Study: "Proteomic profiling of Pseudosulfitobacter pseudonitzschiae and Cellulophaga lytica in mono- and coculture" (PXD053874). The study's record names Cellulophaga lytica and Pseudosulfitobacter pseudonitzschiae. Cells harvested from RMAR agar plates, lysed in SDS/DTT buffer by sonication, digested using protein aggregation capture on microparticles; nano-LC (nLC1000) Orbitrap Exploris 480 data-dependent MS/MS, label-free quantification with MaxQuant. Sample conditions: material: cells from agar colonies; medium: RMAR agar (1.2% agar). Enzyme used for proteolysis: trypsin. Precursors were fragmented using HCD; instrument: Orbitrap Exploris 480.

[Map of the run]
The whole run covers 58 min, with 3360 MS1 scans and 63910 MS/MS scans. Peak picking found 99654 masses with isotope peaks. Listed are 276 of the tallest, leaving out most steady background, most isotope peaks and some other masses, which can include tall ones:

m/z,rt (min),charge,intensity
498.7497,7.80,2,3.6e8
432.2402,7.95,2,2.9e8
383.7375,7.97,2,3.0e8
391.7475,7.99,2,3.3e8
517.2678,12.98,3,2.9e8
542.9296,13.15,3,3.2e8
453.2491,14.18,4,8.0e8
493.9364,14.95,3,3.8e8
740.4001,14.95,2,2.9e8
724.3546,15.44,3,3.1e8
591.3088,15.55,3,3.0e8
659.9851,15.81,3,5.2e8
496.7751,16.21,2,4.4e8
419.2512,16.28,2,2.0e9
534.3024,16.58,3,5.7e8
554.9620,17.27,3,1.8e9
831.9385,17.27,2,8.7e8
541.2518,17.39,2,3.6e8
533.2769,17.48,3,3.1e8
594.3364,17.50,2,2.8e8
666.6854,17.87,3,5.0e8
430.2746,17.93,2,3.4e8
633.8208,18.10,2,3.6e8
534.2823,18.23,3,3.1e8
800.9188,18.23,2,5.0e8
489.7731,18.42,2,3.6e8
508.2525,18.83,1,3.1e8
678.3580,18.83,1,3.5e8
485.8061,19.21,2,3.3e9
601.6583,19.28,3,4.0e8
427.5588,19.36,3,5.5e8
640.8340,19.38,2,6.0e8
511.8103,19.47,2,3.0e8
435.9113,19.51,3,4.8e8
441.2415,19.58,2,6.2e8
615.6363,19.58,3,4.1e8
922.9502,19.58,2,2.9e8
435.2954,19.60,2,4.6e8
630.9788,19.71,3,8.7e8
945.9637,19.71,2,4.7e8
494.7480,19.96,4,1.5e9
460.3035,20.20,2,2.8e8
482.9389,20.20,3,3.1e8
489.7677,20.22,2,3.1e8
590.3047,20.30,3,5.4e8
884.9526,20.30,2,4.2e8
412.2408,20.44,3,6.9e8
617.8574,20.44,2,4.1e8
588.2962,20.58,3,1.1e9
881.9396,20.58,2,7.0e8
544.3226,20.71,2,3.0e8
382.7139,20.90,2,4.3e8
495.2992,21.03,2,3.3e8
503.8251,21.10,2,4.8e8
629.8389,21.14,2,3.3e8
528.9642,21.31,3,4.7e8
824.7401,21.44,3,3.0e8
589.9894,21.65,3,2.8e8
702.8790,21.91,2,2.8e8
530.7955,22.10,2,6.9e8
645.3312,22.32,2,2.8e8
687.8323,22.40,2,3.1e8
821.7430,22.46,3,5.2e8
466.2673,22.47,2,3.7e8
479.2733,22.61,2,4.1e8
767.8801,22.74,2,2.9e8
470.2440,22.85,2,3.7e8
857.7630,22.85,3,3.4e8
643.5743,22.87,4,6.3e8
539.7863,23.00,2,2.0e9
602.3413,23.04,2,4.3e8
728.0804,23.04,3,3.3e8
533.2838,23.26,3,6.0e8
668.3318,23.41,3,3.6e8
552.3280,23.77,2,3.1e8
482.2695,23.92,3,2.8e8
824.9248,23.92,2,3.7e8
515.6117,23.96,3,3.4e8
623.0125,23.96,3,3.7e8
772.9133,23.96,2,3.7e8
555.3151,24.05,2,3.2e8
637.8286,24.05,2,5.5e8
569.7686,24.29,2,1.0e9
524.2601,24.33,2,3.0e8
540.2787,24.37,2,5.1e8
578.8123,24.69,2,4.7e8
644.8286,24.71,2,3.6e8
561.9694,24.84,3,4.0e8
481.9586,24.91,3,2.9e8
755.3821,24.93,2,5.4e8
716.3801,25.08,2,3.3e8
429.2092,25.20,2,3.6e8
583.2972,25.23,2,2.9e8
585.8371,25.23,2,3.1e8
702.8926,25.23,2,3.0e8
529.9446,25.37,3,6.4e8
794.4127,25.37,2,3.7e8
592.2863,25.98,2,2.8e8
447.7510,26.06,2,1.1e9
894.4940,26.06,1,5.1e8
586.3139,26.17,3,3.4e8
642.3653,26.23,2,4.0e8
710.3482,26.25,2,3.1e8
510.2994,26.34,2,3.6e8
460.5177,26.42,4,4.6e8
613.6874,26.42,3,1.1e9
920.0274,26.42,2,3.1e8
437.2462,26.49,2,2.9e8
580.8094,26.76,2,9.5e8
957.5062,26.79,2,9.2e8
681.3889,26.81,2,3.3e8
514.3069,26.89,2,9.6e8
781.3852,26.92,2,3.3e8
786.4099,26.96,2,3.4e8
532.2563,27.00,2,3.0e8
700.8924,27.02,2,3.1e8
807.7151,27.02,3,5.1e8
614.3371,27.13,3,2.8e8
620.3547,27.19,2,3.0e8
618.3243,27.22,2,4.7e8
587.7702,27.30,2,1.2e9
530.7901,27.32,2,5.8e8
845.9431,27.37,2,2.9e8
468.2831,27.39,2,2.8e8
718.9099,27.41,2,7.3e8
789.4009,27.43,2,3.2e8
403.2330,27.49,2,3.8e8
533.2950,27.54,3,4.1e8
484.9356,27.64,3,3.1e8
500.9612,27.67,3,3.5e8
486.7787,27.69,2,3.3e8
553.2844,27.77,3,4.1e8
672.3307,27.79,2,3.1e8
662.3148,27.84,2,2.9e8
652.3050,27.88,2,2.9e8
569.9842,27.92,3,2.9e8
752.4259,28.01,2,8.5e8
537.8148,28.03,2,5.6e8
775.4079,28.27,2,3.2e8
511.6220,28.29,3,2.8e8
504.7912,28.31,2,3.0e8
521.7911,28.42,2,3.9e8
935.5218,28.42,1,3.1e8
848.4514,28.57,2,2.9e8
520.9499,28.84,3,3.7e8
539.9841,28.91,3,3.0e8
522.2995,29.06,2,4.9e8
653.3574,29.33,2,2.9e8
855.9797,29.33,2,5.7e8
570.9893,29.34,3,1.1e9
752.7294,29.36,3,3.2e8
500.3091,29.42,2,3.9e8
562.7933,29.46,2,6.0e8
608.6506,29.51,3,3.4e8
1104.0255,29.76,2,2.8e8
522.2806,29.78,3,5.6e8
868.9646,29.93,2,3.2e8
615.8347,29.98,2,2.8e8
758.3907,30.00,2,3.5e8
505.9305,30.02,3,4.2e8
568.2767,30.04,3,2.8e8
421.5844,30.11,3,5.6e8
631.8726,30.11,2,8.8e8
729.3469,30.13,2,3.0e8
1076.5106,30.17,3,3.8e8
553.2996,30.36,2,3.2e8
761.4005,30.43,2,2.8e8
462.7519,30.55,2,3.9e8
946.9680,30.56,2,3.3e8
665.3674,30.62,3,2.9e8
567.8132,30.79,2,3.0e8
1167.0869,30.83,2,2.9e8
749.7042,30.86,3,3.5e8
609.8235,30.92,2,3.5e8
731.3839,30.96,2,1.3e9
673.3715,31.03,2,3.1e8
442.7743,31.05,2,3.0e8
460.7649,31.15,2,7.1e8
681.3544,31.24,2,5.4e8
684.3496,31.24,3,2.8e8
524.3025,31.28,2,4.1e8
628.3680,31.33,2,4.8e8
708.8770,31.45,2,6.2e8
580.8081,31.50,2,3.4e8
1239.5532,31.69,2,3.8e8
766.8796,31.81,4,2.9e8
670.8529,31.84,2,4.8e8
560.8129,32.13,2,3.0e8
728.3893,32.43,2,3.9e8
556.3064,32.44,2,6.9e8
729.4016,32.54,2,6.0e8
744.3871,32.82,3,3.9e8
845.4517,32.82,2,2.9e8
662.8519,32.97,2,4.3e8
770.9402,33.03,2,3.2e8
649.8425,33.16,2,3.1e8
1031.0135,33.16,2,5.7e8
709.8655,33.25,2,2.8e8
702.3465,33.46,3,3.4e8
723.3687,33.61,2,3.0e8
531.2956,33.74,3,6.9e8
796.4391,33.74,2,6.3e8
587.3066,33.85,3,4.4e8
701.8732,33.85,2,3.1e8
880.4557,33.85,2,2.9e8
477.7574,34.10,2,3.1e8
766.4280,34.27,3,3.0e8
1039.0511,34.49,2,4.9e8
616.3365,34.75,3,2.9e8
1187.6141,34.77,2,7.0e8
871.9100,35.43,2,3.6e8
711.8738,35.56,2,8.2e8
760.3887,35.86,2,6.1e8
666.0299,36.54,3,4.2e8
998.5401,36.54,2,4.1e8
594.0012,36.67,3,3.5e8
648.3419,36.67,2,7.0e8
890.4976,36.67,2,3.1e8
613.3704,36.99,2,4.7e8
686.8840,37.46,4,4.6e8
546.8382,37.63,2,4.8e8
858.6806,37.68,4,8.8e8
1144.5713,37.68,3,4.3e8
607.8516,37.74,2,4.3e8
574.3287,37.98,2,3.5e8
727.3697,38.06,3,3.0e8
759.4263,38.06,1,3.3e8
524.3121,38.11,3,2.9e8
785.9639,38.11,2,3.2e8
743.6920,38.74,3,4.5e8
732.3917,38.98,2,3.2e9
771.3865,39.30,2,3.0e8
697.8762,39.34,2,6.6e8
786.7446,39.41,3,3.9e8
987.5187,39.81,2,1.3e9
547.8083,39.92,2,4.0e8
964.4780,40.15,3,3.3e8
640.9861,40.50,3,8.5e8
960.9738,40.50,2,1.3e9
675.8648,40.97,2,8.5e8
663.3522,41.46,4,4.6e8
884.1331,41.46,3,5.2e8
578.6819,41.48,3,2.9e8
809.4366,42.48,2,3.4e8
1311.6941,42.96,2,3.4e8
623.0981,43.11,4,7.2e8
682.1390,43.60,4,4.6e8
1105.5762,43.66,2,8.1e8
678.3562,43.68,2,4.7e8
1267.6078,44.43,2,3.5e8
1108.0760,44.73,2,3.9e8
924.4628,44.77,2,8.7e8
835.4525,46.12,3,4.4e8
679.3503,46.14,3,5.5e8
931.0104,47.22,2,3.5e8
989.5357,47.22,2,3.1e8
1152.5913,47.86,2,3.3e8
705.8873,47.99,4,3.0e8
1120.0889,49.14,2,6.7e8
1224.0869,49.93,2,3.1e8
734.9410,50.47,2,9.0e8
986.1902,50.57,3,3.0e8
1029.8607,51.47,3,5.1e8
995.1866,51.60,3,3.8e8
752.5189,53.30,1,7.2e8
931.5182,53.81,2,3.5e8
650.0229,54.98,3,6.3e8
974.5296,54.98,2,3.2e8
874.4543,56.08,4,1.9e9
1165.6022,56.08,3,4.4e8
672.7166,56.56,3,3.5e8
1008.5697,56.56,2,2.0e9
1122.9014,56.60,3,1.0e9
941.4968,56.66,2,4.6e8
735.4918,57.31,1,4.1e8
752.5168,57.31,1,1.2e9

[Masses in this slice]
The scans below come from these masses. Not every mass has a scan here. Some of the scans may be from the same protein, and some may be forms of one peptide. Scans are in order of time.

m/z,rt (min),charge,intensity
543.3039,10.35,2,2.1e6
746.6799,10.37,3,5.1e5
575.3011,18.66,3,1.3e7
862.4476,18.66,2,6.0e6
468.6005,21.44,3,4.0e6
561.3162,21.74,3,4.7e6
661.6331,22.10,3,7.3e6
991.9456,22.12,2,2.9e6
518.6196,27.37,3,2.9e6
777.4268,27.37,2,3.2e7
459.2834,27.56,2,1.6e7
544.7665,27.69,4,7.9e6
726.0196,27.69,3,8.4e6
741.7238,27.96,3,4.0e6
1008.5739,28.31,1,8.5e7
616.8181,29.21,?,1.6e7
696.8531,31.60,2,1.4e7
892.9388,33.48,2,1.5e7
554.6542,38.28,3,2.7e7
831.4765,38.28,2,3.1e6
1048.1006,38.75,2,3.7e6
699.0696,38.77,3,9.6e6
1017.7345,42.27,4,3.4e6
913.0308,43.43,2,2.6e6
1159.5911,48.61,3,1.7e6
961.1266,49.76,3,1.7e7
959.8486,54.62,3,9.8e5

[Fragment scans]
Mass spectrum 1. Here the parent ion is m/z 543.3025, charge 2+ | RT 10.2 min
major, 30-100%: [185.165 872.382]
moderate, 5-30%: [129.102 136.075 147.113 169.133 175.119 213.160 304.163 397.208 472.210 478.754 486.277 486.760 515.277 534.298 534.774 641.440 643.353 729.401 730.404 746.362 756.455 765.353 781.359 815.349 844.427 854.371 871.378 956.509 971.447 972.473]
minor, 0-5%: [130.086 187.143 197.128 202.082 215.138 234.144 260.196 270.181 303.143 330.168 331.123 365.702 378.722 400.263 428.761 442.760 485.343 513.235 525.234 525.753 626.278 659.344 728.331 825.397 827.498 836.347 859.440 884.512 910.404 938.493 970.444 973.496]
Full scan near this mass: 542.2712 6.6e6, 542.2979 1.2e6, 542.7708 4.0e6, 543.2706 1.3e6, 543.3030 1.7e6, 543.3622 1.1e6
Sequences that fit:
1. GGSGADVGPLKK	90%
Peak labels:
y1-H2O: 129.102
y7: 756.455
y1: 147.113
p-H2O++: 534.298
y6: 641.440
y10++: 486.277
y9: 884.512
y9++: 442.760
y8: 827.498
y1-NH3: 130.086
b3: 202.082
y4: 485.343
Likely co-fragmented peptide: IVGSTNDYSK, 2+, precursor 542.27. Ions: b2 213.160, y2 234.144, b3 270.181, y3 397.208, y5 626.278, y8 871.378, y9 970.444

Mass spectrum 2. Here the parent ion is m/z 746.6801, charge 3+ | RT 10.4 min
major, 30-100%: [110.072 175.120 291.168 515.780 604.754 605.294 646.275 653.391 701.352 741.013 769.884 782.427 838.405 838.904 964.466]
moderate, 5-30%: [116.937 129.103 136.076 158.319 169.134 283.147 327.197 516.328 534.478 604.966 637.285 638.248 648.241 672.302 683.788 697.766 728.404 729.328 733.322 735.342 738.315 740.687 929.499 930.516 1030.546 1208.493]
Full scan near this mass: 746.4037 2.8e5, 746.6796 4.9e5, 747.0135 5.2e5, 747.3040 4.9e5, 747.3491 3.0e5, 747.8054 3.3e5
Sequences that fit:
1. YFDHHHAANDTFEHVNKR	99%
Peak labels:
p-NH3+++: 741.013
y13++: 769.884
y5: 653.391
b11-H2O++: 646.275
y1: 175.120
y12++: 701.352
imm. H: 110.072
y6: 782.427
y14++ iso1: 838.904
b10++: 604.754
y8++: 515.780
y16++: 964.466
y14++: 838.405
y7: 929.499
p-H2O+++: 740.687
y15+++: 604.966
imm. Y: 136.076
b10: 1208.493
y8: 1030.546
a2: 283.147
y5++: 327.197
y4: 516.328

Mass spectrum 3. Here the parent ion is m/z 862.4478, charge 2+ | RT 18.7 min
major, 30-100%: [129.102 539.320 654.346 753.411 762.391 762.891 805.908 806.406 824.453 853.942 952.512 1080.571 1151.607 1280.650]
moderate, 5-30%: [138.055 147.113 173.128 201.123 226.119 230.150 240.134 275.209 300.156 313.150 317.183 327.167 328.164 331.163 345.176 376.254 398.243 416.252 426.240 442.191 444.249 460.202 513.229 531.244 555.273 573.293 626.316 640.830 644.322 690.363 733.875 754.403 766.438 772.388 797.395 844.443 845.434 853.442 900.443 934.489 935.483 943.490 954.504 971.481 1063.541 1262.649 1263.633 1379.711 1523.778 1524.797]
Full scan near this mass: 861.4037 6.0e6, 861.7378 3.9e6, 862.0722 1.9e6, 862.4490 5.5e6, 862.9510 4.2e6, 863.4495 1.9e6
Sequences that fit:
1. LSGSVEAQQAVDYTKK	99%
Peak labels:
y11: 1280.650
y10: 1151.607
y9: 1080.571
y5: 654.346
y7: 824.453
y8: 952.512
y4: 539.320
y15++ iso1: 806.406
y14++ iso1: 762.891
p-NH3++: 853.942
y6: 753.411
y14++: 762.391
y15++: 805.908
y1-H2O: 129.102
b4: 345.176
b4-H2O: 327.167
y3: 376.254
y9-NH3: 1063.541
a5: 416.252
y8-NH3: 935.483
b2: 201.123
y12: 1379.711
b5-H2O: 426.240
p-H2O++: 853.442
b6-H2O: 555.273
internal SGSV: 331.163
y2: 275.209
y11++: 640.830
b3-H2O: 240.134
b8: 772.388
y11-NH3: 1263.633
y1: 147.113
b5: 444.249
a2: 173.128
b6: 573.293
y12++: 690.363
b10: 971.481
a3: 230.150
b7: 644.322
y13++: 733.875
internal AQQ: 328.164
y11-H2O: 1262.649
a4: 317.183
y14: 1523.778
b7-H2O: 626.316
y15-NH3++: 797.395
internal VEA: 300.156
y8-H2O: 934.489
a10: 943.490
b9: 900.443

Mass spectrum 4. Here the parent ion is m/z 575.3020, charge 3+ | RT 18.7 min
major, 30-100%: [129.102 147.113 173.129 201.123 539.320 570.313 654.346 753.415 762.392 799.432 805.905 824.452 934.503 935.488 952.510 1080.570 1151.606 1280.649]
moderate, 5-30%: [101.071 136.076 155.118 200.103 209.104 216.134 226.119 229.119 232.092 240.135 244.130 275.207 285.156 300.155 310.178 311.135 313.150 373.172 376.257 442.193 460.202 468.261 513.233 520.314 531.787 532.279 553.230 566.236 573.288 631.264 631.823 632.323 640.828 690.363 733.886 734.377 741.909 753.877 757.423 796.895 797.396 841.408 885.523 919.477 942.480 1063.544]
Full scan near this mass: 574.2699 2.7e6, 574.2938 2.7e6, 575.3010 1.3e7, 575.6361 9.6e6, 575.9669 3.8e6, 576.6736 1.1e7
The same neutral mass as scan 3, at another charge and at about the same time. The peaks in common include that scan's y8, y9, y10, y11, y11++, y12++, y14++ and y15++.
Sequences that fit:
1. LSGSVEAQQAVDYTKK	99%
Peak labels:
y15++: 805.905
y7: 824.452
y1-H2O: 129.102
a2: 173.129
b2: 201.123
y6: 753.415
y5: 654.346
y10: 1151.606
y14++: 762.392
y8: 952.510
y11: 1280.649
y9: 1080.570
y8-NH3: 935.488
y4: 539.320
y8-H2O: 934.503
y1: 147.113
imm. Q: 101.071
y9-NH3: 1063.544
y11++: 640.828
internal GSV-H2O: 226.119
y12++: 690.363
y15-NH3++: 797.396
y3: 376.257
internal SGS: 232.092
y2: 275.207
internal VE: 229.119
internal AQ: 200.103
internal GSVE: 373.172
imm. Y: 136.076
internal GSV: 244.130
y14-NH3++: 753.877
internal VEA: 300.155
y9-NH3++: 532.279
y11-H2O++ iso1: 632.323
y15-H2O++: 796.895
b6: 573.288
y9-H2O++: 531.787
y11-H2O++: 631.823
b3-H2O: 240.135
Likely co-fragmented peptide: AHMQYPIYK, 2+, precursor 575.79. Ions: b2 209.104, y2 310.178, y4 520.314, b5 631.264, b7 841.408, y7 942.480

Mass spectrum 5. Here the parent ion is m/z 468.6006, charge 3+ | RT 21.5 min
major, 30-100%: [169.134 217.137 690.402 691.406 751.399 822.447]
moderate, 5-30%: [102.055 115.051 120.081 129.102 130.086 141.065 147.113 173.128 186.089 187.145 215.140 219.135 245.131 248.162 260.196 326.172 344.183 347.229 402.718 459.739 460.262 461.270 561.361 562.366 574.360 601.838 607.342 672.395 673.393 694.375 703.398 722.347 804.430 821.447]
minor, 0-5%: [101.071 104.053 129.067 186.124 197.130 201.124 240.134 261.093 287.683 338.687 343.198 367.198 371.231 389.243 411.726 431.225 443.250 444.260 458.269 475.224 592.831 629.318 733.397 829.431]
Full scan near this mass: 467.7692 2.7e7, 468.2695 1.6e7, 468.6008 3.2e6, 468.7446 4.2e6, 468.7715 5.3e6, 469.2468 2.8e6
Sequences that fit:
1. SIKELEELGKEK selected as M+1	85%
2. another sequence or form	15%
Peak labels:
y1-H2O: 129.102
a2: 173.128
y4: 461.270
y10++: 601.838
y1: 147.113
imm. E: 102.055
y5: 574.360
y1-NH3: 130.086
y6: 703.398
b2: 201.124
y6-H2O++: 343.198
y5++: 287.683
y10-H2O++: 592.831
b7: 829.431
b4: 458.269

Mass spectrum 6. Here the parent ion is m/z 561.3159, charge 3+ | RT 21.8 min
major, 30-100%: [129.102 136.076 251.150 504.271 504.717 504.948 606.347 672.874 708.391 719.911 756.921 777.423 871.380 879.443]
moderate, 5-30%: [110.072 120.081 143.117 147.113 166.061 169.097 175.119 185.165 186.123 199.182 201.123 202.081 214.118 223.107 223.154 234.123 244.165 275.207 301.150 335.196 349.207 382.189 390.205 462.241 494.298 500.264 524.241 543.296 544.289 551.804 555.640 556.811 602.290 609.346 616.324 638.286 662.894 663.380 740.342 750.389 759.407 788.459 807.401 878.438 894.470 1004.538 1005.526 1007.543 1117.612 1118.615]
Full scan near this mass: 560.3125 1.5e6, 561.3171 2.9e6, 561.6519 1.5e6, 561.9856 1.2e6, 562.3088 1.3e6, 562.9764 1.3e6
Sequences that fit:
1. KDNIVLAGLRPDSQR	99%
Peak labels:
y14++: 777.423
y11++: 606.347
y13++: 719.911
y1: 175.119
p-NH3+++: 555.640
y10++: 556.811
y3: 390.205
y12++: 662.894
y9++: 500.264
y5: 602.290

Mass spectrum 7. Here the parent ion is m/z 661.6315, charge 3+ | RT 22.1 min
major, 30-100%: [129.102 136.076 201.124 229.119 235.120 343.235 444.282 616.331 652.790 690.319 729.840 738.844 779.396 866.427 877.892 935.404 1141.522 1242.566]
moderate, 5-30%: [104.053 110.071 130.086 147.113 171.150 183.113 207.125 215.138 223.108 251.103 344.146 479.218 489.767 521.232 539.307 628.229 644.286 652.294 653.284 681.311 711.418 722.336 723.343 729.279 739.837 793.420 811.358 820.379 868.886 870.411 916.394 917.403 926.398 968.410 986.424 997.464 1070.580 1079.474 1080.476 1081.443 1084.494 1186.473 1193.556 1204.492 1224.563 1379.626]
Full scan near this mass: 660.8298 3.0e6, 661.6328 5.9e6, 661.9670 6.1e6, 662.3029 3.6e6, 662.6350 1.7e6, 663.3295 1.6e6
Sequences that fit:
1. LDDYPHTGSMSYGDTPVK	99%
Peak labels:
y17++: 935.404
y14++: 738.844
imm. Y: 136.076
y6: 616.331
y3: 343.235
y8: 866.427
y4: 444.282
a2: 201.124
b2: 229.119
y14-H2O++: 729.840
y16++: 877.892
y12: 1242.566
y1-H2O: 129.102
internal PH: 235.120
y11: 1141.522
y7: 779.396
y13++: 690.319
b3: 344.146
y1: 147.113
y17-H2O++: 926.398
y15++: 820.379
y13-H2O++: 681.311
y16-H2O++: 868.886
b9: 986.424
imm. M: 104.053
b11: 1204.492
y13: 1379.626
internal SY-CO: 223.108
imm. H: 110.071
internal SY: 251.103
b9-H2O: 968.410
y12-H2O: 1224.563
y10: 1084.494
y9: 997.464
internal PH-CO: 207.125
y1-NH3: 130.086

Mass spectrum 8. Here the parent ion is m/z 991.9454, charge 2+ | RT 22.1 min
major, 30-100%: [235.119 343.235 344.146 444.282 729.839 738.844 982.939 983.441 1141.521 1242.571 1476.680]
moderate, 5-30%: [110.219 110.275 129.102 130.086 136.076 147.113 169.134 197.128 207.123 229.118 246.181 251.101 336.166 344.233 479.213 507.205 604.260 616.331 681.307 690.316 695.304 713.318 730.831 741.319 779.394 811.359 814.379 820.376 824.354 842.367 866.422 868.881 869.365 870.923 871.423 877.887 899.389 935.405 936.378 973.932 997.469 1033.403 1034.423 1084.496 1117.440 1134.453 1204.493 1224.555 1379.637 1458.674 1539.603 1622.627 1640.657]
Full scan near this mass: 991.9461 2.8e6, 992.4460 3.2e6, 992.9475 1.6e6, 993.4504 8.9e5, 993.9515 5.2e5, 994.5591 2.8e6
Same neutral mass as scan 7, in a different charge state and at about the same time. Shared peaks include scan 7's y11, y12, y13, y13++, y14++, y15++, y16++ and y17++.
Sequences that fit:
1. LDDYPHTGSMSYGDTPVK	99%
Peak labels:
y14++: 738.844
y4: 444.282
y3: 343.235
y12: 1242.571
y11: 1141.521
b3: 344.146
p-NH3++: 983.441
internal PH: 235.119
y14-H2O++: 729.839
y14: 1476.680
p-H2O++: 982.939
y13++: 690.316
a4: 479.213
y15++: 820.376
y1: 147.113
y16++: 877.887
b6: 741.319
b7: 842.367
y13: 1379.637
b14: 1539.603
y8: 866.422
y6: 616.331
b15: 1640.657
y1-H2O: 129.102
y12-H2O: 1224.555
y10: 1084.496
imm. Y: 136.076
y9: 997.469
internal PV: 197.128
y16-H2O++: 868.881
y13-H2O++: 681.307
y7: 779.394
b16++: 869.365
internal PH-CO: 207.123
a7: 814.379
b15-H2O: 1622.627
b4: 507.205
y1-NH3: 130.086
internal PV-CO: 169.134
b7-H2O: 824.354
b2: 229.118
b8: 899.389
b5: 604.260
internal PHT: 336.166
b11: 1204.493
y17++: 935.405
y2: 246.181
y14-H2O: 1458.674
internal SY: 251.101

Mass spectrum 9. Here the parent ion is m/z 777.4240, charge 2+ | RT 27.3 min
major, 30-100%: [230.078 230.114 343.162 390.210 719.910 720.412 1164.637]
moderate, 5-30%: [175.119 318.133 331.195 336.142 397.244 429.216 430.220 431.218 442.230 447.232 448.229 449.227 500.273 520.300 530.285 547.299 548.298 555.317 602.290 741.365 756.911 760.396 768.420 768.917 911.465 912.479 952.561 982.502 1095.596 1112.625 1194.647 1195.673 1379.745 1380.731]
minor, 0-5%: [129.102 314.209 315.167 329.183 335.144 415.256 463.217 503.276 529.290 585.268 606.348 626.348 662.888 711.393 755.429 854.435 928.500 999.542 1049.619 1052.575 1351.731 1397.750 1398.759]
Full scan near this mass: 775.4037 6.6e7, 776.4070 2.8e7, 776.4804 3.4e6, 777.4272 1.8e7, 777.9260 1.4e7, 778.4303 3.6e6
Against scan 6, this peptide measures about 128.09 Da lighter. Recurring here: scan 6's y1, y3, y5, y9++, y11++, y12++ and y13++.
Sequences that fit:
1. DNIVLAGLRPDSQR	99%
Peak labels:
y3: 390.210
y13++ iso1: 720.412
y13++: 719.910
b11: 1164.637
b3: 343.162
b2: 230.078
p-NH3++: 768.917
y1: 175.119
y9-NH3: 982.502
b4: 442.230
y8-NH3: 911.465
y5: 602.290
y10-NH3: 1095.596
y10-NH3++: 548.298
p-H2O++: 768.420
b9: 952.561
y11-NH3: 1194.647
b13: 1379.745
b5: 555.317
y6-NH3: 741.365
y10: 1112.625
y9++: 500.273
y9: 999.542
a3: 315.167
y11++: 606.348
b10: 1049.619
a13: 1351.731
b6: 626.348
y12++: 662.888
y8: 928.500
y5-NH3: 585.268
y13-NH3++: 711.393

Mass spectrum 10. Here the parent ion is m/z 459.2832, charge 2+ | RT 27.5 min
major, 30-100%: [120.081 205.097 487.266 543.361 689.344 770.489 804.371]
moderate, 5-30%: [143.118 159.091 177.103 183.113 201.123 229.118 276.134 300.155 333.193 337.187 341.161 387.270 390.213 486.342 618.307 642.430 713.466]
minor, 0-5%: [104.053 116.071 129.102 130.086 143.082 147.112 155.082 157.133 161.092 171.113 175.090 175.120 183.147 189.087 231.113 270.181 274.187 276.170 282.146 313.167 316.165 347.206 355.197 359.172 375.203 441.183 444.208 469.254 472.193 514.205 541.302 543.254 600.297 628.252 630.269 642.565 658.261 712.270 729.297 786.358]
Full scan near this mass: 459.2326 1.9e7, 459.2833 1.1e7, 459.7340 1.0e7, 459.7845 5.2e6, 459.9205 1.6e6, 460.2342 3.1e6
Sequences that fit:
1. FGAVGVIVR	99%
Peak labels:
y5: 543.361
y8: 770.489
imm. F: 120.081
b2: 205.097
y6: 642.430
b3: 276.134
y7: 713.466
a2: 177.103
y4: 486.342
y3: 387.270
internal AV-CO: 143.118
a4: 347.206
y1: 175.120
y2: 274.187
internal AV: 171.113
internal GVI: 270.181
b4: 375.203
Likely co-fragmented peptide: LDAMPGWK, 2+, precursor 459.23. Ions: y1 147.112, b2 229.118, b3 300.155, y2 333.193, y3 390.213, y4 487.266, y5 618.307, y6 689.344, y7 804.371

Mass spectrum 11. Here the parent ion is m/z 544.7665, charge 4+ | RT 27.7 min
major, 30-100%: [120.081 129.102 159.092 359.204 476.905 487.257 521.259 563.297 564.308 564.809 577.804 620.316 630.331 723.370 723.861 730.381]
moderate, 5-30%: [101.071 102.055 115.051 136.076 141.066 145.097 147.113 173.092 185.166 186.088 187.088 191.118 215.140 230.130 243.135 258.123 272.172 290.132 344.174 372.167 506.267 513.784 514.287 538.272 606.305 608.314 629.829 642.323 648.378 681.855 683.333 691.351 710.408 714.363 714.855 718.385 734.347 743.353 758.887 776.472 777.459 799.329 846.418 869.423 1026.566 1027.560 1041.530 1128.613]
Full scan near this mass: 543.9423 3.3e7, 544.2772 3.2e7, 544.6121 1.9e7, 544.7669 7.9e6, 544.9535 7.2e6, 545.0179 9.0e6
Sequences that fit:
1. SKNENHIFALESDAGGFSPR	90%
Peak labels:
y6: 620.316
y5: 563.297
y3: 359.204
b9++: 521.259
b10++: 577.804
imm. F: 120.081
b13++: 743.353
b11++: 642.323
y2: 272.172
y7: 691.351
imm. E: 102.055
b13-H2O++: 734.347
Likely co-fragmented peptide: GGAWMTSYKPQYIK, 3+, precursor 543.94. Ions: b2 115.051, y1 147.113, b3 186.088, b4 372.167, y6 776.472, y8 1026.566

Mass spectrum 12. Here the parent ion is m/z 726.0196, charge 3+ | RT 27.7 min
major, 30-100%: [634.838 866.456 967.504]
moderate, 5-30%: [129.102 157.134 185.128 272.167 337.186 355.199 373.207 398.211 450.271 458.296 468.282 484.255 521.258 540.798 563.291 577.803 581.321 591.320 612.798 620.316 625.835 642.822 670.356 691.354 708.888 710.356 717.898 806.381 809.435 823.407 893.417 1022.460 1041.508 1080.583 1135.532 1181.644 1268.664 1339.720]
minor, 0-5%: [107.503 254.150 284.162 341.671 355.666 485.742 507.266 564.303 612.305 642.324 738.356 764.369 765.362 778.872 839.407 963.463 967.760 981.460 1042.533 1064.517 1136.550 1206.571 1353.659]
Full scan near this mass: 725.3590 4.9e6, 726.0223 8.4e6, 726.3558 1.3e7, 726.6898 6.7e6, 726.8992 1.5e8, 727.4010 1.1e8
Same neutral mass as scan 11, at another charge and at about the same time. Recurring here: that scan's b9++, b10++, b11++, y2, y5, y6 and y7.
Sequences that fit:
1. SKNENHIFALESDAGGFSPR	99%
Peak labels:
y6: 620.316
y9: 893.417
y7: 691.354
y8: 806.381
b9++: 521.258
y10: 1022.460
b9: 1041.508
b7: 823.407
y5: 563.291
b11++ iso1: 642.822
y11: 1135.532
y2: 272.167
b10++: 577.803
b8++: 485.742
b11++: 642.324
y13: 1353.659
y12: 1206.571
b14++: 778.872
b6++: 355.666
Likely co-fragmented peptide: LASTITGVEMFRK, 2+, precursor 726.90. Ions: b2 185.128, b4 373.207, y4 581.321, y6 809.435, y7 866.456, y8 967.504, y9 1080.583, y10 1181.644, y11 1268.664

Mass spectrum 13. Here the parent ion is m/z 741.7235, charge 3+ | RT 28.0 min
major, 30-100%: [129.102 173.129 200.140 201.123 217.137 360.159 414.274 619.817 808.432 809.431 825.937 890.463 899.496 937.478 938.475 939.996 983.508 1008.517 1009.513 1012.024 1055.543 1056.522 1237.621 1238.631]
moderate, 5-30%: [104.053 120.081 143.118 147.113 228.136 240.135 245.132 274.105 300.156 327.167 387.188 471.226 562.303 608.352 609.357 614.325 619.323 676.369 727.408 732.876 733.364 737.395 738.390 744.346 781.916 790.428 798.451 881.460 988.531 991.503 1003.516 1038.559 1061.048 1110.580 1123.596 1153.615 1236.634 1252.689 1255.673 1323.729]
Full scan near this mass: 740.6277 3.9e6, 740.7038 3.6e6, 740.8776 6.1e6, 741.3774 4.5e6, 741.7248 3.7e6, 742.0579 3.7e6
Relative to scan 4, this peptide measures about 499.26 Da heavier. Shared peaks include scan 4's b2 and y1. Moved by the same mass, divided by the ion's charge: that scan's y5 to 1153.615 (y9 here), y6 to 1252.689 (y10 here), y7 to 1323.729 (y11 here), y11++ to 890.463 (y15++ here), y12++ to 939.996 (y16++ here).
Sequences that fit:
1. LSGSVEAQQAVDYTKKELEK	99%
Peak labels:
y19++: 1055.543
y15++: 890.463
y18++: 1012.024
y14++: 825.937
b2: 201.123
y1-H2O: 129.102
y16++: 939.996
a2: 173.129
y17++: 983.508
y9: 1153.615
y1: 147.113
y11: 1323.729
internal SVEA: 387.188
y10: 1252.689
y18-NH3++: 1003.516
internal VEA: 300.156
b4-H2O: 327.167
b3-H2O: 240.135
y15-H2O++: 881.460
y13++: 790.428
y13-NH3++: 781.916
Likely co-fragmented peptide: MIDLAEAEGTKFR, 2+, precursor 740.88. Ions: b2 245.132, b3 360.159, y5 608.352, y6 737.395, y7 808.432, y8 937.478, y9 1008.517, y11 1236.634

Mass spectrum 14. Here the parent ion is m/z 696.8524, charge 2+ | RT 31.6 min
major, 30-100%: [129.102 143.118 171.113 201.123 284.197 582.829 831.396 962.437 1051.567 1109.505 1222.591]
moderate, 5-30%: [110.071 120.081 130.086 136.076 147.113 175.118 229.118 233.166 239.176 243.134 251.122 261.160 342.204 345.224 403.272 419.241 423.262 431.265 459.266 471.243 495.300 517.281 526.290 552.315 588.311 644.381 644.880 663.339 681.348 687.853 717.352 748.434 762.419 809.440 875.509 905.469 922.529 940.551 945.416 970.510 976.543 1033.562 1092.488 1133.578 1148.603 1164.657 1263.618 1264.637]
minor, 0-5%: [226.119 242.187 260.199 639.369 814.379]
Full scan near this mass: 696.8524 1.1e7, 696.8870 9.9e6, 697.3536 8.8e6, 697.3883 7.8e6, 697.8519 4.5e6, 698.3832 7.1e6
Sequences that fit:
1. AVLFMNEENGLR	99%
Peak labels:
y8: 962.437
y9: 1109.505
y7: 831.396
b2: 171.113
b3: 284.197
y10: 1222.591
a2: 143.118
y6: 717.352
y5: 588.311
imm. F: 120.081
internal LF-CO: 233.166
internal LF: 261.160
y4: 459.266
y1: 175.118
b4: 431.265
y8-NH3: 945.416
y3: 345.224
y9-NH3: 1092.488
a4: 403.272

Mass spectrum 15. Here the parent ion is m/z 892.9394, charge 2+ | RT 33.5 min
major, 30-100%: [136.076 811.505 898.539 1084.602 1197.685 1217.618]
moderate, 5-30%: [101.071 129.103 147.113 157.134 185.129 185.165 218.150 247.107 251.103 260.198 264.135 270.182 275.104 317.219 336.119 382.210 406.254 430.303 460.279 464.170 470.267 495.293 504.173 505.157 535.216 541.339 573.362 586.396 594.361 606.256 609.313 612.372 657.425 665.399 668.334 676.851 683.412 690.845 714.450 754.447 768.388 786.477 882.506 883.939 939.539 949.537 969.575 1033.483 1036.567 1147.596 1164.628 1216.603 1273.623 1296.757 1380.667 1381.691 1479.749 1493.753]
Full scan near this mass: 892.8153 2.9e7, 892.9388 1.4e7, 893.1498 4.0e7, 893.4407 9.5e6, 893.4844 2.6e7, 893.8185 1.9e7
Sequences that fit:
1. QYDDVQSYNVIAEIK	99%
Peak labels:
imm. Y: 136.076
p-H2O++: 883.939
y9: 1036.567
y10: 1164.628
b4-NH3: 505.157
y1-H2O: 129.103
y4: 460.279
y13: 1493.753
y8: 949.537
a2: 264.135
b4-H2O: 504.173
y7: 786.477
y5: 573.362
y1: 147.113
y10-NH3: 1147.596
a1: 101.071
y2: 260.198
b2-NH3: 275.104

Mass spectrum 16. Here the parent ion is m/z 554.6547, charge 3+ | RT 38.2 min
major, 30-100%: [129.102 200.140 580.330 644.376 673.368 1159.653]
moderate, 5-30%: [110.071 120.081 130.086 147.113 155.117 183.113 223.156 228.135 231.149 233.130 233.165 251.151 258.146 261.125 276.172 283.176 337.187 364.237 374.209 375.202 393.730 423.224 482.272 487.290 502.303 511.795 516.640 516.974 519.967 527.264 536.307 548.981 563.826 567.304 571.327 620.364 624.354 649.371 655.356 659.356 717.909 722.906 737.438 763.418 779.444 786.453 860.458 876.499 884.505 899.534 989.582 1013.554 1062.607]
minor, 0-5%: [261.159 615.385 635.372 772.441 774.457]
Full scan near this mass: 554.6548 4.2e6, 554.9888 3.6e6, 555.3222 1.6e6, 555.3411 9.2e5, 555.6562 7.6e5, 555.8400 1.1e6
Sequences that fit:
1. NLFKPYLIHLFEK	99%
Peak labels:
a2: 200.140
y1-H2O: 129.102
y9++: 580.330
y9: 1159.653
y5: 673.368
y10++: 644.376
imm. H: 110.071
y4: 536.307
imm. F: 120.081
b2: 228.135
y6: 786.453
y3: 423.224
y5++: 337.187
internal FK: 276.172
y1: 147.113
y7: 899.534
y1-NH3: 130.086
b3: 375.202
y11++: 717.909
y8: 1062.607
b7: 876.499
internal PYL: 374.209
b8: 989.582
internal PY: 261.125
b9++: 563.826
internal PY-CO: 233.130
internal PYLIHL: 737.438
b6: 763.418
y12+++ iso1: 516.974
p-NH3+++: 548.981
internal IH: 251.151
internal HLFE: 527.264
y12+++: 516.640
internal KPYL: 502.303
y2-H2O: 258.146
y9-H2O++: 571.327
y6++: 393.730
internal PYLIH: 624.354
b10++: 620.364
internal LF-CO: 233.165
internal PYLI: 487.290
internal IH-CO: 223.156
internal LIH: 364.237
y5-H2O: 655.356
y10-H2O++: 635.372
internal LF: 261.159
y12++: 774.457

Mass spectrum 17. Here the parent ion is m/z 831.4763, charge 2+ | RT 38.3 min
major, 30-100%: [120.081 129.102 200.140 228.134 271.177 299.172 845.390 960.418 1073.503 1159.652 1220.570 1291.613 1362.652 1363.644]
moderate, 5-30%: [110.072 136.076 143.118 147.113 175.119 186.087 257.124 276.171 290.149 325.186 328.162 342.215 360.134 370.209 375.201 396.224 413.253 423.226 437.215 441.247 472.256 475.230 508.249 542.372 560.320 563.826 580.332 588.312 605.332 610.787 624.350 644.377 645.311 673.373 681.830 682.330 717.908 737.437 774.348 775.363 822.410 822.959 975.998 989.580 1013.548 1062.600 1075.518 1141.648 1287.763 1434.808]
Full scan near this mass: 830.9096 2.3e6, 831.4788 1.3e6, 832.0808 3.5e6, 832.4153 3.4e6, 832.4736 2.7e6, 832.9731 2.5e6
The same neutral mass as scan 16, at another charge and at about the same time. The peaks in common include scan 16's y1, y3, y5, y8, y9, y9++, y10++ and y11++.
Sequences that fit:
1. NLFKPYLIHLFEK	99%
Peak labels:
y9: 1159.652
y1-H2O: 129.102
b2: 228.134
a2: 200.140
imm. F: 120.081
b3: 375.201
y5: 673.373
y10: 1287.763
y3: 423.226
b9++: 563.826
internal PYLIHL: 737.437
y10++: 644.377
b8: 989.580
imm. H: 110.072
internal PYLIH: 624.350
imm. Y: 136.076
y11: 1434.808
y9-H2O: 1141.648
p-NH3++: 822.959
y11++: 717.908
y1: 147.113
y9++: 580.332
y8: 1062.600
Likely co-fragmented peptide: AGGIAAFIDAEHAFDR, 2+, precursor 830.91. Ions: y1 175.119, b3 186.087, y2 290.149, b4 299.172, b5 370.209, y3 437.215, b6 441.247, y4 508.249, b7 588.312, y5 645.311, y7 845.390, y8 960.418, y9 1073.503, y10 1220.570, y11 1291.613, y12 1362.652

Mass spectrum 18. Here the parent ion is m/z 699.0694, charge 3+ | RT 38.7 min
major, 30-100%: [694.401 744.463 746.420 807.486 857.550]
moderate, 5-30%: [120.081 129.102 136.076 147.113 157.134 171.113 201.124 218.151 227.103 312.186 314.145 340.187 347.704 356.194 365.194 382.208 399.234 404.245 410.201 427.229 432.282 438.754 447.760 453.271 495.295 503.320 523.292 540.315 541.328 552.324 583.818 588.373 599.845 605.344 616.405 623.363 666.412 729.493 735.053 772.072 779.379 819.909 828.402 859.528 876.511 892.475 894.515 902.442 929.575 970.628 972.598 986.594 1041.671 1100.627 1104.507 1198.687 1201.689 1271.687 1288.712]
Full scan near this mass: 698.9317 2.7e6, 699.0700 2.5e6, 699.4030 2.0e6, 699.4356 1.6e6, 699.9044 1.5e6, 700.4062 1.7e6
Sequences that fit:
1. NRIPAAAISTNGAELLATALK	98%
Peak labels:
b7: 694.401
b8: 807.486
b6: 623.363
b7++: 347.704
y10: 986.594
y11: 1100.627
y7: 729.493
y6: 616.405
y5: 503.320
b12++: 583.818
y1-H2O: 129.102
y13: 1288.712
b9: 894.515
y1: 147.113
y4: 432.282
b9++: 447.760
internal IS: 201.124
b9-H2O++: 438.754
y9: 929.575
b8++: 404.245
b5: 552.324
b9-H2O: 876.511
y12: 1201.689
b6++: 312.186
y13-NH3: 1271.687
Likely co-fragmented peptide: LGANAILGVSLAVAK, 2+, precursor 698.93. Ions: b2 171.113, y2 218.151, b4 356.194, b5 427.229, b6 540.315, y6 588.373, y8 744.463, y9 857.550, y10 970.628, y11 1041.671

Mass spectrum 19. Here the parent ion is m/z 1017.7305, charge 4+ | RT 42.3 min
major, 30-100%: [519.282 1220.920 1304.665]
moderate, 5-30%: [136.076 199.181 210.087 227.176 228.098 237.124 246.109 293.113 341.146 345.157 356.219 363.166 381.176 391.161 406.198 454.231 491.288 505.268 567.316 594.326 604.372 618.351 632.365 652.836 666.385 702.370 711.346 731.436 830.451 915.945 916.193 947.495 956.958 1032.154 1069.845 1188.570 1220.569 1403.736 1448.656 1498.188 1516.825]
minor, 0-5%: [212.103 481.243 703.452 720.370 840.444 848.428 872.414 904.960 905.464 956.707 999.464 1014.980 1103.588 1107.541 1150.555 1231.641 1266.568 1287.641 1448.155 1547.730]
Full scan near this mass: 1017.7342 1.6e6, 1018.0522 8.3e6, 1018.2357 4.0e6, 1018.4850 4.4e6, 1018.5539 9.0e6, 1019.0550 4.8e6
Sequences that fit:
1. GSTYPNEIIVVGGHLDSWDLGDGSHDDGAGVVQSMDVLR	60%
2. another sequence or form	40%
Peak labels:
b3-H2O: 228.098
imm. Y: 136.076
b4-H2O: 391.161
y6-H2O: 702.370
y8: 947.495
y35+++: 1220.569
b3: 246.109
b13: 1287.641
y10: 1103.588
y7: 848.428
y28++: 1448.155
y12: 1231.641
y6: 720.370
Likely co-fragmented peptide: LLEYIVPDYVHVLYNGK, 2+, precursor 1018.05. Ions: b2 227.176, b3 356.219, y4 481.243, b4 519.282, y5 594.326, b5 632.365, b6 731.436, y7 830.451, y11 1304.665, y12 1403.736

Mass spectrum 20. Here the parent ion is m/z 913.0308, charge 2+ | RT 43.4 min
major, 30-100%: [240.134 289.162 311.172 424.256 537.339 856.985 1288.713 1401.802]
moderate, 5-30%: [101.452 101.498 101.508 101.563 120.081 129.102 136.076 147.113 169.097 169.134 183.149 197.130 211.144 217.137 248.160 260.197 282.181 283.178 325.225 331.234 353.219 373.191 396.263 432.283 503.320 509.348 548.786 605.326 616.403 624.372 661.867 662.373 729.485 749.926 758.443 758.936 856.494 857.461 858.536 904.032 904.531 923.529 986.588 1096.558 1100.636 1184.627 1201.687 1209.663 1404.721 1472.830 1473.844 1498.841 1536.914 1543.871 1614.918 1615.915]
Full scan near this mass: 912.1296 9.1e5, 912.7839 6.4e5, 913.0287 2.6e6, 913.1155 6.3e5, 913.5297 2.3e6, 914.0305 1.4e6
Relative to scan 18, the neutral mass is about 270.14 Da lighter. Recurring here: that scan's y4, y5, y6, y7, y10, y11, y12 and y13. Moved by the same mass: that scan's b5 to 282.181 (b3 here), b6 to 353.219 (b4 here), b7 to 424.256 (b5 here), b8 to 537.339 (b6 here), b9 to 624.372 (b7 here).
Sequences that fit:
1. IPAAAISTNGAELLATALK	99%
Peak labels:
b5: 424.256
y13: 1288.713
internal PAAA: 311.172
internal PAA: 240.134
y14: 1401.802
b6: 537.339
y12: 1201.687
b4: 353.219
y18++: 856.494
a5: 396.263
b2: 211.144
y15 iso1: 1473.844
y11: 1100.636
y10: 986.588
y5: 503.320
a2: 183.149
y15: 1472.830
b3: 282.181
y4: 432.283
internal PA: 169.097
y1-H2O: 129.102
a6: 509.348
b12: 1096.558
a4: 325.225
y17 iso1: 1615.915
y17: 1614.918
y1: 147.113
y7: 729.485
y2: 260.197
b13: 1209.663
b7: 624.372
y16: 1543.871
p-H2O++: 904.032
y6: 616.403
y3: 331.234
y8: 858.536

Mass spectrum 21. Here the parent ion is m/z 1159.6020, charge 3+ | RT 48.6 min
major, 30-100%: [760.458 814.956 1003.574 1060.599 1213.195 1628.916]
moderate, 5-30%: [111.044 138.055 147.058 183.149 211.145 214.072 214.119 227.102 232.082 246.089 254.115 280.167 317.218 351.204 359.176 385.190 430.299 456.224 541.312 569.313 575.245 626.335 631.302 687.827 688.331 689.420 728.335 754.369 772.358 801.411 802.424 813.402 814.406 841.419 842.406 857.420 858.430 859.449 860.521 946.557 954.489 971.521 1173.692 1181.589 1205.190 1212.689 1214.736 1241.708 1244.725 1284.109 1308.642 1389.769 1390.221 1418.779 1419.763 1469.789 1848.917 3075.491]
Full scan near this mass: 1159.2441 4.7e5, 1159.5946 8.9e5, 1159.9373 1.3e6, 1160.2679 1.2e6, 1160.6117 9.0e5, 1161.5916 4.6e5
Sequences that fit:
1. GLPEYANILSEDGTTTSVPIC[+71.0371]ALGGSVATSALGLK	90%
Peak labels:
y12: 1060.599
y17++: 814.956
y17: 1628.916
y8: 760.458
y11: 1003.574
internal PIC[+71.0371]: 385.190
b8: 858.430
b9: 971.521
y13: 1173.692
internal PEYANI: 688.331
y7: 689.420
internal PIC[+71.0371]AL: 569.313
y3: 317.218
internal LP-CO: 183.149
y14: 1244.725
y10: 946.557
b6: 631.302
internal PE: 227.102
internal LP: 211.145
internal IC[+71.0371]A: 359.176
y15: 1418.779
b8-NH3: 841.419
y4: 430.299
b9-NH3: 954.489
b18: 1848.917
b7-NH3: 728.335
internal C[+71.0371]A: 246.089
internal PEYAN: 575.245
internal PIC[+71.0371]ALG: 626.335

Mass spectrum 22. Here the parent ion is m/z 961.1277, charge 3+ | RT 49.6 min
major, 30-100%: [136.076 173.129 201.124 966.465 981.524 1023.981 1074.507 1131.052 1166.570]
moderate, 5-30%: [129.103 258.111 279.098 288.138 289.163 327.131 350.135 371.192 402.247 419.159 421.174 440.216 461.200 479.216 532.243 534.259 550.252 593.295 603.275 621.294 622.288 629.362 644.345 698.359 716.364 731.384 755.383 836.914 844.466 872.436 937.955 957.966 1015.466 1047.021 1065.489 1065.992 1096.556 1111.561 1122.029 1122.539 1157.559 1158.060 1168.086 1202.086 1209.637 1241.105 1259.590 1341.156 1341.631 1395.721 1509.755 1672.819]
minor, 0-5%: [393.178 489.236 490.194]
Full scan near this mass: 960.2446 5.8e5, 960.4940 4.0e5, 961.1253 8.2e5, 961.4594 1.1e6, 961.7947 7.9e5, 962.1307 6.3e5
Sequences that fit:
1. SIYDAALTDGMAYNWLDHLSNQIGGR	99%
Peak labels:
y19++: 1074.507
a2: 173.129
y20++: 1131.052
y21++: 1166.570
y17++: 966.465
y18++: 1023.981
imm. Y: 136.076
y9: 981.524
b2: 201.124
y7: 731.384
internal YDA: 350.135
y22++: 1202.086
y10: 1096.556
y23++: 1259.590
b6-H2O: 603.275
b5-H2O: 532.243
y11: 1209.637
y8: 844.466
y15++: 872.436
y3: 289.163
b4: 479.216
internal YD: 279.098
b6: 621.294
y13: 1509.755
y20-NH3++: 1122.539
internal YDAA: 421.174
y14++: 836.914
b4-H2O: 461.200
b5: 550.252
y19-NH3++: 1065.992
y12: 1395.721
y21-NH3++: 1158.060
y13++: 755.383
y6: 644.345
internal DAA: 258.111
y16++: 937.955
a6: 593.295
y4: 402.247
y18-NH3++: 1015.466
internal DAAL: 371.192
y19-H2O++: 1065.489
y14: 1672.819
y20-H2O++: 1122.029
b7-H2O: 716.364
y21-H2O++: 1157.559
y12++: 698.359

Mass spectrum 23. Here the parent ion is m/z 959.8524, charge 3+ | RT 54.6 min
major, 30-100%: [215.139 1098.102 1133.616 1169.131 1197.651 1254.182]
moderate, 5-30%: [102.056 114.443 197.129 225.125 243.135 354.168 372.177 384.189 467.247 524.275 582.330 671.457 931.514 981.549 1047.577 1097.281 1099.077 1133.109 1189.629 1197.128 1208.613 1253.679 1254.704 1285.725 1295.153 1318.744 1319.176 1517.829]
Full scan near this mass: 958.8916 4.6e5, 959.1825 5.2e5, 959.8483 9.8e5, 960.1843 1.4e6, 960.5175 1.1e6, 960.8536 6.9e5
Sequences that fit:
1. ELELGAATMTSLVYLFDKYGIVTSKK	60%
2. another sequence or form	40%
Peak labels:
a2: 215.139
y23++ iso1: 1254.182
b2: 243.135
b2-H2O: 225.125
y22++: 1197.128
b3: 372.177
b3-H2O: 354.168
y17++: 981.549
a1: 102.056
y11: 1285.725
b4-H2O: 467.247
y20++: 1133.109
b5-H2O: 524.275
y23++: 1253.679

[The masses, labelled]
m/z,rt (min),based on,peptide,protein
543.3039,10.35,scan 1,GGSGADVGPLKK,Carboxypeptidase Q (F0RG12)
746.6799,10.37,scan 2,YFDHHHAANDTFEHVNKR,Carboxypeptidase Q (F0RG12)
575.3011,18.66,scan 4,LSGSVEAQQAVDYTKK,Carboxypeptidase Q (F0RG12)
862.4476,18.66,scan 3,LSGSVEAQQAVDYTKK,Carboxypeptidase Q (F0RG12)
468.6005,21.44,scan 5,SIKELEELGKEK selected as M+1,Carboxypeptidase Q (F0RG12)
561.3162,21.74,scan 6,KDNIVLAGLRPDSQR,Carboxypeptidase Q (F0RG12)
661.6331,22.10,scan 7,LDDYPHTGSMSYGDTPVK,Carboxypeptidase Q (F0RG12)
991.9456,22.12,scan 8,LDDYPHTGSMSYGDTPVK,Carboxypeptidase Q (F0RG12)
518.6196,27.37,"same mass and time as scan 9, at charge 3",DNIVLAGLRPDSQR,Carboxypeptidase Q (F0RG12)
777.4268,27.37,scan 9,DNIVLAGLRPDSQR,Carboxypeptidase Q (F0RG12)
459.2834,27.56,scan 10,FGAVGVIVR,Carboxypeptidase Q (F0RG12)
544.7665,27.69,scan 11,SKNENHIFALESDAGGFSPR,Carboxypeptidase Q (F0RG12)
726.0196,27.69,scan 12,SKNENHIFALESDAGGFSPR,Carboxypeptidase Q (F0RG12)
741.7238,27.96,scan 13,LSGSVEAQQAVDYTKKELEK,Carboxypeptidase Q (F0RG12)
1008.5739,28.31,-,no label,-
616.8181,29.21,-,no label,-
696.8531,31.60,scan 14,AVLFMNEENGLR,Carboxypeptidase Q (F0RG12)
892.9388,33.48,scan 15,QYDDVQSYNVIAEIK,Carboxypeptidase Q (F0RG12)
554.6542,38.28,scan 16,NLFKPYLIHLFEK,Carboxypeptidase Q (F0RG12)
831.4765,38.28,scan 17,NLFKPYLIHLFEK,Carboxypeptidase Q (F0RG12)
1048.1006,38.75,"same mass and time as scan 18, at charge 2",NRIPAAAISTNGAELLATALK,Carboxypeptidase Q (F0RG12)
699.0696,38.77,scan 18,NRIPAAAISTNGAELLATALK,Carboxypeptidase Q (F0RG12)
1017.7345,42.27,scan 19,GSTYPNEIIVVGGHLDSWDLGDGSHDDGAGVVQSMDVLR (uncertain),"Carboxypeptidase Q (F0RG12), if the peptide is right"
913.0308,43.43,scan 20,IPAAAISTNGAELLATALK,Carboxypeptidase Q (F0RG12)
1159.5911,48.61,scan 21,GLPEYANILSEDGTTTSVPIC[+71.0371]ALGGSVATSALGLK,Carboxypeptidase Q (F0RG12)
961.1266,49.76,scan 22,SIYDAALTDGMAYNWLDHLSNQIGGR,Carboxypeptidase Q (F0RG12)
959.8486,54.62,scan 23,ELELGAATMTSLVYLFDKYGIVTSKK (uncertain),"Carboxypeptidase Q (F0RG12), if the peptide is right"

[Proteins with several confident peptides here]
- Scans 1, 2, 3, 4, 5, 6, 7, 8, 9, 10, 11, 12, 13, 14, 15, 16, 17, 18, 20, 21 and 22: 17 peptides of Carboxypeptidase Q (Celly_0137, F0RG12). These scans cover residues 27-72, 91-125, 133-144, 184-192, 198-236, 251-265, 319-330, 341-360 and 379-435 of its 464 residues. Scans 19 and 23 may belong here too.